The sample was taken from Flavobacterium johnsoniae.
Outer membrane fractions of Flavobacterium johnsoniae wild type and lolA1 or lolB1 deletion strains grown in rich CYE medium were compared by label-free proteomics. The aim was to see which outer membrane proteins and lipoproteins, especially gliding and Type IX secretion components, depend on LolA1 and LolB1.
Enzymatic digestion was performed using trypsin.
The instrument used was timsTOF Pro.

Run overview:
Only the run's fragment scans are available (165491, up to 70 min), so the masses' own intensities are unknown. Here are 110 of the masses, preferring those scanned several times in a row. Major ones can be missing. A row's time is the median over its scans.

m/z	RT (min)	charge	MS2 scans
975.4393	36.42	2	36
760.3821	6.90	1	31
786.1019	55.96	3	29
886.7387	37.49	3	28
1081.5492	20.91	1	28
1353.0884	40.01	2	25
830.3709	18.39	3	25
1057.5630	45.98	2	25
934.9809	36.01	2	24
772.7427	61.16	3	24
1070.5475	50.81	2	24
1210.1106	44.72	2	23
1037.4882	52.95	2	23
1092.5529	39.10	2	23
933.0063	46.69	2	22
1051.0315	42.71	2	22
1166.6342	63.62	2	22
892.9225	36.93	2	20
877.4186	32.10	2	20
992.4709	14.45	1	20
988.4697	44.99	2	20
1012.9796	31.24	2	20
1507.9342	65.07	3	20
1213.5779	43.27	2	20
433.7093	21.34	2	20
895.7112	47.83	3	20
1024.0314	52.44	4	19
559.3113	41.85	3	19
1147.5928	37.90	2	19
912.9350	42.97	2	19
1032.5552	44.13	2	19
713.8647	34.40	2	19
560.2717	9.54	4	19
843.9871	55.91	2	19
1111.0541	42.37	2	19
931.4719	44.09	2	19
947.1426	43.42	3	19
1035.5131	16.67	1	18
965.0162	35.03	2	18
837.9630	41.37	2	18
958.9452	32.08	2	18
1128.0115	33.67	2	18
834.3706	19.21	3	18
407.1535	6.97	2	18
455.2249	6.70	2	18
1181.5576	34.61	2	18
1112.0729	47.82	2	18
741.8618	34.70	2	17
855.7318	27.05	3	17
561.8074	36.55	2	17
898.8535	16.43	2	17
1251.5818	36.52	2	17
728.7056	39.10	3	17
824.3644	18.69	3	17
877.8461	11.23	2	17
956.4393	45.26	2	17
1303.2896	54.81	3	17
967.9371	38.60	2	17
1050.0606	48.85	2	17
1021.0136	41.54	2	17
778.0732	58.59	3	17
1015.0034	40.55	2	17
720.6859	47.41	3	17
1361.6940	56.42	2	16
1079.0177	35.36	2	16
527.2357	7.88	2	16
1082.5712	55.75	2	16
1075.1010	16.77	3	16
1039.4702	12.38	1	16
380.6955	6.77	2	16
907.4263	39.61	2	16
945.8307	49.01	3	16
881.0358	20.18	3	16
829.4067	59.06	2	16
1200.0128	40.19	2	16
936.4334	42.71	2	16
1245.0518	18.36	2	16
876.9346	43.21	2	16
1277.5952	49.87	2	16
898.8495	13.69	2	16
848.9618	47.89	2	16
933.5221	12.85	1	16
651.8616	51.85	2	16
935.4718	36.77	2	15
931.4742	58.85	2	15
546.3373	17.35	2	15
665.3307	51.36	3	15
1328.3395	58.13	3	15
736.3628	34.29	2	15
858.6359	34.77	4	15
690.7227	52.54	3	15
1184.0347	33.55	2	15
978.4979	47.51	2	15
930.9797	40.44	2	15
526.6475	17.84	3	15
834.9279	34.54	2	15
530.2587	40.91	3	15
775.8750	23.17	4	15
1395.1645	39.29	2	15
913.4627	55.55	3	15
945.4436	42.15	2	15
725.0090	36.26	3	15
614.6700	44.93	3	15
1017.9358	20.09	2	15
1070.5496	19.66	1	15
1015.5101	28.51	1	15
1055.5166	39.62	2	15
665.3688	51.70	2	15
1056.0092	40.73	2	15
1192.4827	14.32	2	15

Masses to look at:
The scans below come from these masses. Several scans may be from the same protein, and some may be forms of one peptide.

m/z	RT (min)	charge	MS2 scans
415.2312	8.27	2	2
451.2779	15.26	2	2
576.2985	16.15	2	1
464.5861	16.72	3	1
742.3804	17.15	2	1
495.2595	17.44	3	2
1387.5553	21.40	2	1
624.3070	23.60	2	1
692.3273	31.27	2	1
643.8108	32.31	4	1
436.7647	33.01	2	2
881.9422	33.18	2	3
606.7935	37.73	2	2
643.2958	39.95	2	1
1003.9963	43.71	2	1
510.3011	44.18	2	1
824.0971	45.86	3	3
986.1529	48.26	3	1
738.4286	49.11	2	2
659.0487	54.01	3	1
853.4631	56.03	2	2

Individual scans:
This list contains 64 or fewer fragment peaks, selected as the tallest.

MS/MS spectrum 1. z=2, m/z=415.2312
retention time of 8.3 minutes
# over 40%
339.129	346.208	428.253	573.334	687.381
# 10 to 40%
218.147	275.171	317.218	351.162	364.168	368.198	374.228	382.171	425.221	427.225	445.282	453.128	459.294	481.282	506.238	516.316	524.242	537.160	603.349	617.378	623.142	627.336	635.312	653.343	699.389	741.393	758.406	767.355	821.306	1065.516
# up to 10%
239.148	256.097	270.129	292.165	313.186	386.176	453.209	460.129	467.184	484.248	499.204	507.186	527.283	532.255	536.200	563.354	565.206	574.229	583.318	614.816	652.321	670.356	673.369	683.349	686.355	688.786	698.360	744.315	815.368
Assignment: AANGGIGAAK
Assignment confidence: 99%
Protein: Branched-chain-amino-acid aminotransferase (Fjoh_4770, A5FAK5)
Ion assignments: y7 573.334, y4 346.208, y8 687.381, y5 459.294, y9 758.406, y6 516.316, y9-17 741.393, y2 218.147, b7-17 524.242, y8-17 670.356, internal-IGAA 313.186, b6 484.248, b9 683.349

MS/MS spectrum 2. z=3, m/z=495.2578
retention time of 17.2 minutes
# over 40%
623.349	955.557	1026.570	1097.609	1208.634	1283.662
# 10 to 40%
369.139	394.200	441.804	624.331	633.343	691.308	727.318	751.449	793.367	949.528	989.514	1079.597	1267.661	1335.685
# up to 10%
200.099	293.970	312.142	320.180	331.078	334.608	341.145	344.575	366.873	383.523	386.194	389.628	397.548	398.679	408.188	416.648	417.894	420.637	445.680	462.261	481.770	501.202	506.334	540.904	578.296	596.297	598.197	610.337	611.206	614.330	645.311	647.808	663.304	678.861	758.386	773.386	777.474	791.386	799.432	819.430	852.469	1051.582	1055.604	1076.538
Assignment: EAGEAAGFKPHELK
Assignment confidence: 90%
Protein: Probable oxidoreductase, LLM family (SAMN05444388_104266, A0A1M6UST1)
Ion assignments: y5 623.349, y12 1283.662, y9 1026.570, y10 1097.609, y11-18 1208.634, b4-18 369.139, y10-18 1079.597, y6 751.449

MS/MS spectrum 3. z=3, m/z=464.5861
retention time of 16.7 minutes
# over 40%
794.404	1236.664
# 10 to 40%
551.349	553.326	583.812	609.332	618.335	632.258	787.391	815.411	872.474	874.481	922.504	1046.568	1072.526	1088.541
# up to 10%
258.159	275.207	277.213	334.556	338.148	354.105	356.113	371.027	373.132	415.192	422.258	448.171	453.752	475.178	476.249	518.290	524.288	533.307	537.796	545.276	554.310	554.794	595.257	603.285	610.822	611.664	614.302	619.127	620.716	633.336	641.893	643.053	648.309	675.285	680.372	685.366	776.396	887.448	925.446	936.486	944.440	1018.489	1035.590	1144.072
Assignment: GVEAIKNEEFKK
Assignment confidence: 99%
Protein: isochorismate synthase (Fjoh_4718, A5FAP5)
Ion assignments: y6 794.404, y10-18(2+) 609.332, y7 922.504, y10(2+) 618.335, y4-18 533.307, y6-18 776.396, y5 680.372, y8 1035.590, y2 275.207, y8(2+) 518.290

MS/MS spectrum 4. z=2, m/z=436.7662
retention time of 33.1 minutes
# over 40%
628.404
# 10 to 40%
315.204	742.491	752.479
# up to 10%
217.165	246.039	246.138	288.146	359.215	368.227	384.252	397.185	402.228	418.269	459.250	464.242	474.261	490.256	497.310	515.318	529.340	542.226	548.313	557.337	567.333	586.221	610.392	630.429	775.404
Assignment: MILLSPAK
Assignment confidence: 99%
Protein: Branched-chain-amino-acid aminotransferase (Fjoh_4770, A5FAK5)
Ion assignments: y6 628.404, y3 315.204, y4 402.228, y5 515.318, y5-18 497.310, y6-18 610.392

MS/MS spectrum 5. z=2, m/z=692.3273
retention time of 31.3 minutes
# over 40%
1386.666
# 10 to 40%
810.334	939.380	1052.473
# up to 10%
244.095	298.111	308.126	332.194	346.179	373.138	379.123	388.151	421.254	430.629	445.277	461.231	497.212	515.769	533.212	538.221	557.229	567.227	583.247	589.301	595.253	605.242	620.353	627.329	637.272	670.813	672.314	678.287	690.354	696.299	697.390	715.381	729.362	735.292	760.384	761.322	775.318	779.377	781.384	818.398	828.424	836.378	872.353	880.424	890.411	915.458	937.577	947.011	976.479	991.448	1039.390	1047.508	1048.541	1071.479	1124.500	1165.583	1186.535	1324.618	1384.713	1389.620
Assignment: AFIIENENYDR
Assignment confidence: 90%
Protein: isochorismate synthase (Fjoh_4718, A5FAP5)
Ion assignments: y7 939.380, y8 1052.473, y6 810.334, y5-18 678.287, b4 445.277, y5 696.299, b3 332.194

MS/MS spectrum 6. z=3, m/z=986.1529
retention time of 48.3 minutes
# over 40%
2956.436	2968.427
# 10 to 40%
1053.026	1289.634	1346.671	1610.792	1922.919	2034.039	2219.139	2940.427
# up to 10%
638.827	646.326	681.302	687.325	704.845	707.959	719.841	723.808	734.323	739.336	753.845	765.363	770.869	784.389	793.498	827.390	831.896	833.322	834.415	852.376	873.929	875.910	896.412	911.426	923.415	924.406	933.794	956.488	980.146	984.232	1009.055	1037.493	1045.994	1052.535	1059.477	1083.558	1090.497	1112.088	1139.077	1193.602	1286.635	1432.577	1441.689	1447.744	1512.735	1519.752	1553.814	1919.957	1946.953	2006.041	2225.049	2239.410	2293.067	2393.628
Assignment: GNGASMYIRPFMIATGPGVIANPSDEYK
Assignment confidence: 90%
Protein: Branched-chain-amino-acid aminotransferase (Fjoh_4770, A5FAK5)
Ion assignments: parent 2956.436, y12 1289.634, b20 2034.039, y13 1346.671, b15 1610.792, b22 2219.139, b21(2+) 1053.026, a20 2006.041, y7 852.376, b13(2+) 719.841, parent-18(3+) 980.146, b16(2+) 834.415, y8 923.415, b18(2+) 911.426, y27-17(2+) 1441.689, b24-17(2+) 1193.602, b17-18(2+) 873.929

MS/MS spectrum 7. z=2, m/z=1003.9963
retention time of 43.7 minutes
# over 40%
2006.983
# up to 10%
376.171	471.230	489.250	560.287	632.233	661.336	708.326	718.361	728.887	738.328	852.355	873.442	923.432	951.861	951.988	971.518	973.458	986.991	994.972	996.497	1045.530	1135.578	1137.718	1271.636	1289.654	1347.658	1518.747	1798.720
Assignment: PFMIATGPGVIANPSDEYK
Assignment confidence: 90%
Protein: Branched-chain-amino-acid aminotransferase (Fjoh_4770, A5FAK5)
Ion assignments: parent 2006.983, y6 738.328, b6 661.336, b5 560.287, b3 376.171, y15 1518.747, b7 718.361, b10 971.518, y12 1289.654, y12-18 1271.636, y10 1135.578, b4 489.250

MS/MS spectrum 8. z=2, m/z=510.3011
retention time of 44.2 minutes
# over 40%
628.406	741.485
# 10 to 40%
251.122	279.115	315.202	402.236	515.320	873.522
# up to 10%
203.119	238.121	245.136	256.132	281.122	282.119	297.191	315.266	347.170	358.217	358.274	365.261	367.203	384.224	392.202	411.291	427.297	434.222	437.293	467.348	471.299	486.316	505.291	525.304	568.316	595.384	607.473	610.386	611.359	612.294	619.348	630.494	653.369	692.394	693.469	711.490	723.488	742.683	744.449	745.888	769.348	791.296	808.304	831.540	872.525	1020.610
Relative to scan 4, the neutral mass is about 147.07 Da heavier. Recurring here: scan 4's y3, y4, y5 and y6.
Assignment: FMILLSPAK
Assignment confidence: 99%
Protein: Branched-chain-amino-acid aminotransferase (Fjoh_4770, A5FAK5)
Ion assignments: y7 741.485, y6 628.406, y4 402.236, y5 515.320, y3 315.202, a2 251.122, b2 279.115, y8 872.525, y3-18 297.191, internal-MILL 471.299, y6-18 610.386, y7-18 723.488, internal-SPA-18 238.121, b4 505.291, internal-SPA 256.132, b3 392.202, y4-18 384.224, internal-MIL 358.217

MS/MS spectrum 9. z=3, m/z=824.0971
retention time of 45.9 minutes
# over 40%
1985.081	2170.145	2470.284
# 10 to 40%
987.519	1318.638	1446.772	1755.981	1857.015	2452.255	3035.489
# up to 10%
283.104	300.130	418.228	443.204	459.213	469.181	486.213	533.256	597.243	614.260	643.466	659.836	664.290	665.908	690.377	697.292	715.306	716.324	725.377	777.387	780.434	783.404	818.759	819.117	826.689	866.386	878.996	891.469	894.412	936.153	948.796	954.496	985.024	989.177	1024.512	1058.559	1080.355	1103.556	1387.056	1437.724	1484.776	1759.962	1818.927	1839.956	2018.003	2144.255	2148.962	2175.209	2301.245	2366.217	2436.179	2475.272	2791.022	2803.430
Assignment: NGQWQTPVIKPYAPILMDPSSK
Assignment confidence: 99%
Protein: Branched-chain-amino-acid aminotransferase (Fjoh_4770, A5FAK5)
Ion assignments: parent 2470.284, y18 1985.081, y16 1755.981, y9 987.519, y17 1857.015, y13 1446.772, b6 715.306, y4 418.228, y12(2+) 659.836, y10 1058.559, b4 486.213, y7 777.387, b3 300.130, b5 614.260, b5-17 597.243, y14(2+) 780.434, y6 664.290, b3-17 283.104, y5 533.256, y17-17 1839.956, b4-17 469.181, internal-QWQ 443.204, b8-17 894.412, b6-18 697.292, b9 1024.512

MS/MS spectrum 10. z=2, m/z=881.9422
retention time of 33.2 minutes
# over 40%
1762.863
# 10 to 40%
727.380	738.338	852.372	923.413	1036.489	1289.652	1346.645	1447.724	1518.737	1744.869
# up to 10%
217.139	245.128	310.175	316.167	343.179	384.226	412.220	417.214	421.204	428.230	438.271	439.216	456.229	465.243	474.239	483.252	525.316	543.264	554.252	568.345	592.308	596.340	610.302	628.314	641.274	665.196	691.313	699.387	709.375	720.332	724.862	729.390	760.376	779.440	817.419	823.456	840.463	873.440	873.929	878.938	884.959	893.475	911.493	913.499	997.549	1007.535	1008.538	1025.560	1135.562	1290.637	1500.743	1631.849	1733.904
Against scan 7, the neutral mass is about 244.11 Da lighter. The peaks in common include scan 7's y6, y10, y12 and y15.
Assignment: MIATGPGVIANPSDEYK
Assignment confidence: 99%
Protein: Branched-chain-amino-acid aminotransferase (Fjoh_4770, A5FAK5)
Ion assignments: parent 1762.863, y12 1289.652, y9 1036.489, y14 1447.724, y13 1346.645, y6 738.338, y15 1518.737, y7 852.372, y8 923.413, b8 727.380, b4 417.214, b8-18 709.375, b11 1025.560, b5 474.239, b2 245.128, parent-17(2+) 873.440, b3 316.167, b5-18 456.229, b9 840.463, b10 911.493, y15-18 1500.743, y16 1631.849, y10 1135.562, y2 310.175, y5 641.274, b7-18 610.302, a8 699.387, y3 439.216, b7 628.314, y6-18 720.332, y3-18 421.204, a2 217.139, b10-18 893.475, y4 554.252, a11 997.549, b11-17 1008.538, internal-PGVIA 438.271, b11-18 1007.535

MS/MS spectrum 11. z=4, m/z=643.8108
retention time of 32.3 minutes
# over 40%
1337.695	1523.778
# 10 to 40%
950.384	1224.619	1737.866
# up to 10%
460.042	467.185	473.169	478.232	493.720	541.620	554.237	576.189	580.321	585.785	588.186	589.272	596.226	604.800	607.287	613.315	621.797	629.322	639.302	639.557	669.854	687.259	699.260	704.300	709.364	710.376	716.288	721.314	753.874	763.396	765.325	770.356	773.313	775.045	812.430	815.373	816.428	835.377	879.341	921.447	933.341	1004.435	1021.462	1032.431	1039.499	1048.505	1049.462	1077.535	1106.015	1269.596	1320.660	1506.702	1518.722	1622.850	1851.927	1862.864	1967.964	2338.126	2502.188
Assignment: AYKDENNDVWLFRPDENYKR
Assignment confidence: 99%
Protein: Branched-chain-amino-acid aminotransferase (Fjoh_4770, A5FAK5)
Ion assignments: y11 1523.778, y10 1337.695, b8 950.384, y9 1224.619, y13 1737.866, y18 2338.126, y12 1622.850, b9 1049.462, b6 721.314, y11-17(2+) 753.874, y5 709.364, y4 580.321, y8 1077.535, b4 478.232, b8-17(2+) 467.185, parent-17(4+) 639.557, y7 921.447, a9 1021.462, y10-17 1320.660, b6-17 704.300, y14 1851.927, b9-17 1032.431, b5-18 589.272, y16-17(2+) 1039.499, y12(3+) 541.620, parent-18(4+) 639.302

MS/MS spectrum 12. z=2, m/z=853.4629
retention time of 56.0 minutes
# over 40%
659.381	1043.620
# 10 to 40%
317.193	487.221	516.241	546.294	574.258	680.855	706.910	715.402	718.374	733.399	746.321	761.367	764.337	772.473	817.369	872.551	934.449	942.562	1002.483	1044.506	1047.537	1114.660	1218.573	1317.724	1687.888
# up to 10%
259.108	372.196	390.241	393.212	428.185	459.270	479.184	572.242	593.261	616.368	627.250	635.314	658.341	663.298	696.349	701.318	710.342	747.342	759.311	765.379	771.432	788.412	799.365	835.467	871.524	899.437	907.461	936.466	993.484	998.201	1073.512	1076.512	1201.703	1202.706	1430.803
Assignment: EFLDSATAVILSAAAAR
Assignment confidence: 99%
Protein: Probable oxidoreductase, LLM family (SAMN05444388_104266, A0A1M6UST1)
Ion assignments: y11 1043.620, y7 659.381, y8 772.473, y12 1114.660, b7-18 746.321, b8-18 817.369, b7 764.337, b10 1047.537, b5-18 574.258, y10 942.562, y6 546.294, b4-18 487.221, y3 317.193, y15(2+) 715.402, b9 934.449, b3-18 372.196, y9 871.524, y5 459.270, b6 663.298, b2-18 259.108, y13 M+1 1202.706, y13 1201.703

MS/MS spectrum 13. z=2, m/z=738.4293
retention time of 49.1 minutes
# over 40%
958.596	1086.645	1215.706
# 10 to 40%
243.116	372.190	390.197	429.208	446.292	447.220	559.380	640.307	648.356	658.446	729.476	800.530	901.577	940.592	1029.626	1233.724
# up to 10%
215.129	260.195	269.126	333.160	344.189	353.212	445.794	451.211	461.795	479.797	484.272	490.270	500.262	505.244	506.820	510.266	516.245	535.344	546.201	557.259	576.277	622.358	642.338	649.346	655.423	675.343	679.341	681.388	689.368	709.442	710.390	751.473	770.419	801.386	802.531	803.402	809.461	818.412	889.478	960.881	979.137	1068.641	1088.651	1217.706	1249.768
Assignment: EIFGAGTAAVISVIK
Assignment confidence: 99%
Protein: Branched-chain-amino-acid aminotransferase (Fjoh_4770, A5FAK5)
Ion assignments: y10 958.596, y13-18 1215.706, y12 1086.645, y8 800.530, y7 729.476, b4-18 429.208, y6 658.446, y13 1233.724, y9 901.577, b3-18 372.190, y5 559.380, y10-18 940.592, b4 447.220, y11 1029.626, y4 446.292, b3 390.197, b9 818.412, b6-18 557.259, y10(2+) 479.797, y2 260.195, y12-18 1068.641

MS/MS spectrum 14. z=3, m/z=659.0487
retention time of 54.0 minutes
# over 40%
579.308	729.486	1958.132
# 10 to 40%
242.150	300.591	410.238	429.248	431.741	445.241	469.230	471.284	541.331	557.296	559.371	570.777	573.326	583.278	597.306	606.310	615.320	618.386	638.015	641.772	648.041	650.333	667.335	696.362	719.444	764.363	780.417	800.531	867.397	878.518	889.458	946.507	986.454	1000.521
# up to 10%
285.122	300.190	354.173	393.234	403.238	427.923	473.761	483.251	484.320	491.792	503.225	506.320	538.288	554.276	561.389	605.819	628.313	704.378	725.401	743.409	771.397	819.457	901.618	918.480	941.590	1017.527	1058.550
Compared with scan 13, this peptide measures about 499.28 Da heavier. Recurring here: scan 13's y5, y7 and y8. Shifted by that mass: that scan's b4 to 946.507 (b9 here).
Assignment: NGSLKEIFGAGTAAVISVIK
Assignment confidence: 90%
Protein: Branched-chain-amino-acid aminotransferase (Fjoh_4770, A5FAK5)
Ion assignments: y7 729.486, b12-18(2+) 579.308, y8 800.531, b8(2+) 445.241, y5 559.371, b13-17(2+) 615.320, b10-17 1000.521, b9 946.507, y10-17(2+) 471.284, internal-AAV 242.150, b14-18(2+) 650.333, b4-18 354.173, b10 1017.527, y11-18(2+) 506.320, b9(2+) 473.761, internal-VIS 300.190, b5-17 483.251

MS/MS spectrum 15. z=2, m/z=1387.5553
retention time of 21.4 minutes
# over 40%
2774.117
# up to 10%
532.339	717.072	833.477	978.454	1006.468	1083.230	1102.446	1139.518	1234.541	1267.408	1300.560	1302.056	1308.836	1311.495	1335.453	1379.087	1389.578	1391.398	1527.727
Assignment: not identified

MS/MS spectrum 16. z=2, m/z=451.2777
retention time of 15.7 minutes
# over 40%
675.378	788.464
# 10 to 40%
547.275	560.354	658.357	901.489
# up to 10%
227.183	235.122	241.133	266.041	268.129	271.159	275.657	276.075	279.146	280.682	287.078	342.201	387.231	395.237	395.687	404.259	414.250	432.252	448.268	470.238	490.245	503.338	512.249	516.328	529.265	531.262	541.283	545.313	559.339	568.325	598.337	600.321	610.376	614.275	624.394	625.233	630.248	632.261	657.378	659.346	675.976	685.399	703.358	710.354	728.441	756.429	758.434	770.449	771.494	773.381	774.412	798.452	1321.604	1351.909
Assignment: ILDGVTRK
Assignment confidence: 99%
Protein: Branched-chain-amino-acid aminotransferase (Fjoh_4770, A5FAK5)
Ion assignments: y6 675.378, y7 788.464, y5 560.354, y6-17 658.357, b3 342.201, y4 503.338, y3 404.259, y7-18 770.449, y5(2+) 280.682, internal-GVTR 414.250, y6-18 657.378, y3-17 387.231

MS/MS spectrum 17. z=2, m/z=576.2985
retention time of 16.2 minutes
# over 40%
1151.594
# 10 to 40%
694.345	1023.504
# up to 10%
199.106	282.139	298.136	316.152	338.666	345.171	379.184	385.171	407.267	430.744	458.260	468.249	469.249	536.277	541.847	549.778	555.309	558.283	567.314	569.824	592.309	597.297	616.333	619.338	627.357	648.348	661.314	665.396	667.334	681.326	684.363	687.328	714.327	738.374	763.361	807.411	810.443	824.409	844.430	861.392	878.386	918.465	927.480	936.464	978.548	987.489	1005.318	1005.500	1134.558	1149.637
Assignment: KSELPEASYK
Assignment confidence: 99%
Protein: RagB/SusD family nutrient uptake outer membrane protein (BKM63_21465, A0A1J7BMT5)
Ion assignments: parent 1151.594, y6 694.345, y9 1023.504, y7 807.411, b9 1005.500, b4 458.260, y8 936.464, b7-17 738.374, b8-18 824.409, y6-18(2+) 338.666, internal-PEAS 385.171, b3 345.171, y5 597.297, y8-18 918.465, b5 555.309, b6-17 667.334, b2-17 199.106, b9-18 987.489, y4 468.249, b6 684.363

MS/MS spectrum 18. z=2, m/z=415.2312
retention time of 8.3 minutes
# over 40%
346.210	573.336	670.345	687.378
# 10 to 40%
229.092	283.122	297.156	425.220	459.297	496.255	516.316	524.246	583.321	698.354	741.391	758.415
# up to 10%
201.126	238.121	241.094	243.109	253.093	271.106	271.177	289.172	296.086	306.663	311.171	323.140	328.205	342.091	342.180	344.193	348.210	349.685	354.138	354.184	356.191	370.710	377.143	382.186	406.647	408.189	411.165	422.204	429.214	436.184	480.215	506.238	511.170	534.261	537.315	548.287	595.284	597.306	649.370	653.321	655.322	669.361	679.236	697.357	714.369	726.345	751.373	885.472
Same precursor as scan 1 and at about the same time. Recurring here: scan 1's y4, y5, y6, y7, y8 and y9.
Assignment: AANGGIGAAK
Assignment confidence: 99%
Protein: Branched-chain-amino-acid aminotransferase (Fjoh_4770, A5FAK5)
Ion assignments: y8 687.378, y7 573.336, y4 346.210, y8-17 670.345, y9-17 741.391, y6 516.316, b7-17 524.246, y5 459.297, y9 758.415, internal-NGG 229.092, internal-NGGI 342.180, b5-17 354.138, b8-17 595.284, y2-17 201.126, y3-18 271.177, y8(2+) 344.193, internal-ANG 243.109

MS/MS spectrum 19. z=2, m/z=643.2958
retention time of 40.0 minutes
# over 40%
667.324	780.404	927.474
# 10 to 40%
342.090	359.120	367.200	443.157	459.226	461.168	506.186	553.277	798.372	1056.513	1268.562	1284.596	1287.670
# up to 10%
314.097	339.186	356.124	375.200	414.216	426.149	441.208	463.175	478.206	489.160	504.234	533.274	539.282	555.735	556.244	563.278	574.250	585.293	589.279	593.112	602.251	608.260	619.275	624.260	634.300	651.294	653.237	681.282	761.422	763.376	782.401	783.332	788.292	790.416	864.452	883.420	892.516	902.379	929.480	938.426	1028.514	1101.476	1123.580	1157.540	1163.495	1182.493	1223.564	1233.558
Assignment: DNEFINWYGK
Assignment confidence: 99%
Protein: Probable oxidoreductase, LLM family (SAMN05444388_104266, A0A1M6UST1)
Ion assignments: y6 780.404, y5 667.324, y7 927.474, b3 359.120, y8 1056.513, y3 367.200, y4 553.277, b4 506.186, b3-17 342.090, parent-18(2+) 634.300, b4-17 489.160, b7-17 902.379, internal-FIN 375.200, internal-INW 414.216, b5 619.275, b5-17 602.251, y6-17 763.376

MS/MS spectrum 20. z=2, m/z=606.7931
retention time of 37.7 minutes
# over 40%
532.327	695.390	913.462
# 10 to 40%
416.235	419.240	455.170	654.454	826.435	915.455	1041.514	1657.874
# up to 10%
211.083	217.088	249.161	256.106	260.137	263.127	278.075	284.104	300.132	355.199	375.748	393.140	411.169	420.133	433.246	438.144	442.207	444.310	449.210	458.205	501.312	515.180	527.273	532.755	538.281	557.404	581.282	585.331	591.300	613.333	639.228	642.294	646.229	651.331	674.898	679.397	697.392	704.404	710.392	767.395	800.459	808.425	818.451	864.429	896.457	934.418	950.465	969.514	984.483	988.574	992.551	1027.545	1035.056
Assignment: GNGASMYIRPF
Assignment confidence: 99%
Protein: Branched-chain-amino-acid aminotransferase (Fjoh_4770, A5FAK5)
Ion assignments: y7 913.462, y5 695.390, y4 532.327, y6 826.435, y3 419.240, y9 1041.514, b9 950.465, b3-18 211.083, b4 300.132, y8 984.483

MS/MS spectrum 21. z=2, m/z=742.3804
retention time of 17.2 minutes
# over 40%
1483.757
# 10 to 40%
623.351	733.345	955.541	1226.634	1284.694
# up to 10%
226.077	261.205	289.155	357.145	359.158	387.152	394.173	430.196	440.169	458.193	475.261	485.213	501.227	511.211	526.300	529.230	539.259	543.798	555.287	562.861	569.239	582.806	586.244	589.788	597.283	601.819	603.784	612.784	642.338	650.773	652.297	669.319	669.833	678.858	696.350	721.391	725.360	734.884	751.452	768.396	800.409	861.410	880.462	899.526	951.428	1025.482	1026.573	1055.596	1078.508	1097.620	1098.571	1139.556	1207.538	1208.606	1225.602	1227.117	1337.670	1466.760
The same neutral mass as scan 2, at another charge and at about the same time. Shared peaks include scan 2's y5, y6, y9 and y10.
Assignment: EAGEAAGFKPHELK
Assignment confidence: 99%
Protein: Probable oxidoreductase, LLM family (SAMN05444388_104266, A0A1M6UST1)
Ion assignments: parent 1483.757, y5 623.351, y11 1226.634, y8 955.541, y9 1026.573, b6 529.230, b12-18(2+) 603.784, y6 751.452, b7 586.244, y12(2+) 642.338, b5-18 440.169, b13(2+) 669.319, b4 387.152, y4 526.300, b5 458.193, b12-17 1207.538, b11-18(2+) 539.259, b6-18 511.211, b12(2+) 612.784, a6 501.227, y10 1097.620, b13 1337.670, a5 430.196, a4 359.158, b9 861.410, b11-17 1078.508

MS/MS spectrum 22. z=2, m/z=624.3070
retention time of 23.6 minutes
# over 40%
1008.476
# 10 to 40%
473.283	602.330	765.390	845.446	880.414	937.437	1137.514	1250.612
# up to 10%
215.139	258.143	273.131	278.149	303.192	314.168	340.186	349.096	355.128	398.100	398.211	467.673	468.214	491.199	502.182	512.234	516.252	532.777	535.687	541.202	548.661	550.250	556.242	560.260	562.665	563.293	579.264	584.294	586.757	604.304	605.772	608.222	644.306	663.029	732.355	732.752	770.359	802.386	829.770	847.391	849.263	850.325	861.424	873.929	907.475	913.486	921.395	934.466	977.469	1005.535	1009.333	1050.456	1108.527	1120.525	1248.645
Assignment: AAEMLQVSDQR
Assignment confidence: 90%
Protein: Transcriptional regulator, AraC family (Fjoh_3895, A5FD09)
Ion assignments: y7 845.446, y5 604.304, y6 732.355, b6 644.306, b5 516.252

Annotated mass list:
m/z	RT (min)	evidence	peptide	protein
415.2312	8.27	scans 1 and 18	AANGGIGAAK	Branched-chain-amino-acid aminotransferase (A5FAK5)
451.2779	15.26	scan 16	ILDGVTRK	Branched-chain-amino-acid aminotransferase (A5FAK5)
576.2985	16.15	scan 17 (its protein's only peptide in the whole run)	KSELPEASYK	RagB/SusD family nutrient uptake outer membrane protein (A0A1J7BMT5) (rests on one peptide)
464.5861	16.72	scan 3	GVEAIKNEEFKK	isochorismate synthase (A5FAP5)
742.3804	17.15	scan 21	EAGEAAGFKPHELK	Probable oxidoreductase, LLM family (A0A1M6UST1)
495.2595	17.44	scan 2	EAGEAAGFKPHELK	Probable oxidoreductase, LLM family (A0A1M6UST1)
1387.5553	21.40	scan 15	no label	-
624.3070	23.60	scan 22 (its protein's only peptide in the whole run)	AAEMLQVSDQR	Transcriptional regulator, AraC family (A5FD09) (rests on one peptide)
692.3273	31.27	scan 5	AFIIENENYDR	isochorismate synthase (A5FAP5)
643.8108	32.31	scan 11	AYKDENNDVWLFRPDENYKR	Branched-chain-amino-acid aminotransferase (A5FAK5)
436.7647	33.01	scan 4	MILLSPAK	Branched-chain-amino-acid aminotransferase (A5FAK5)
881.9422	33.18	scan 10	MIATGPGVIANPSDEYK	Branched-chain-amino-acid aminotransferase (A5FAK5)
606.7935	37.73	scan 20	GNGASMYIRPF	Branched-chain-amino-acid aminotransferase (A5FAK5)
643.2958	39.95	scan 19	DNEFINWYGK	Probable oxidoreductase, LLM family (A0A1M6UST1)
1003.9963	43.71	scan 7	PFMIATGPGVIANPSDEYK	Branched-chain-amino-acid aminotransferase (A5FAK5)
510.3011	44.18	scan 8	FMILLSPAK	Branched-chain-amino-acid aminotransferase (A5FAK5)
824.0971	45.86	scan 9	NGQWQTPVIKPYAPILMDPSSK	Branched-chain-amino-acid aminotransferase (A5FAK5)
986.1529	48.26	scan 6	GNGASMYIRPFMIATGPGVIANPSDEYK	Branched-chain-amino-acid aminotransferase (A5FAK5)
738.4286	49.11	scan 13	EIFGAGTAAVISVIK	Branched-chain-amino-acid aminotransferase (A5FAK5)
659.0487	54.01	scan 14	NGSLKEIFGAGTAAVISVIK	Branched-chain-amino-acid aminotransferase (A5FAK5)
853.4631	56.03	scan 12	EFLDSATAVILSAAAAR	Probable oxidoreductase, LLM family (A0A1M6UST1)

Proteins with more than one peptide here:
- Scans 1, 4, 6, 7, 8, 9, 10, 11, 13, 14, 16, 18 and 20: 12 peptides of Branched-chain-amino-acid aminotransferase (Fjoh_4770, A5FAK5). These scans cover residues 44-65, 79-98, 134-170, 188-197, 256-263 and 292-311 of its 356 residues.
- Scans 2, 12, 19 and 21: 3 peptides of Probable oxidoreductase, LLM family (SAMN05444388_104266, A0A1M6UST1). These scans cover residues 52-68, 143-152 and 215-228 of its 340 residues.
- Scans 3 and 5: 2 peptides of isochorismate synthase (Fjoh_4718, A5FAP5). These scans cover residues 105-116 and 273-283 of its 356 residues.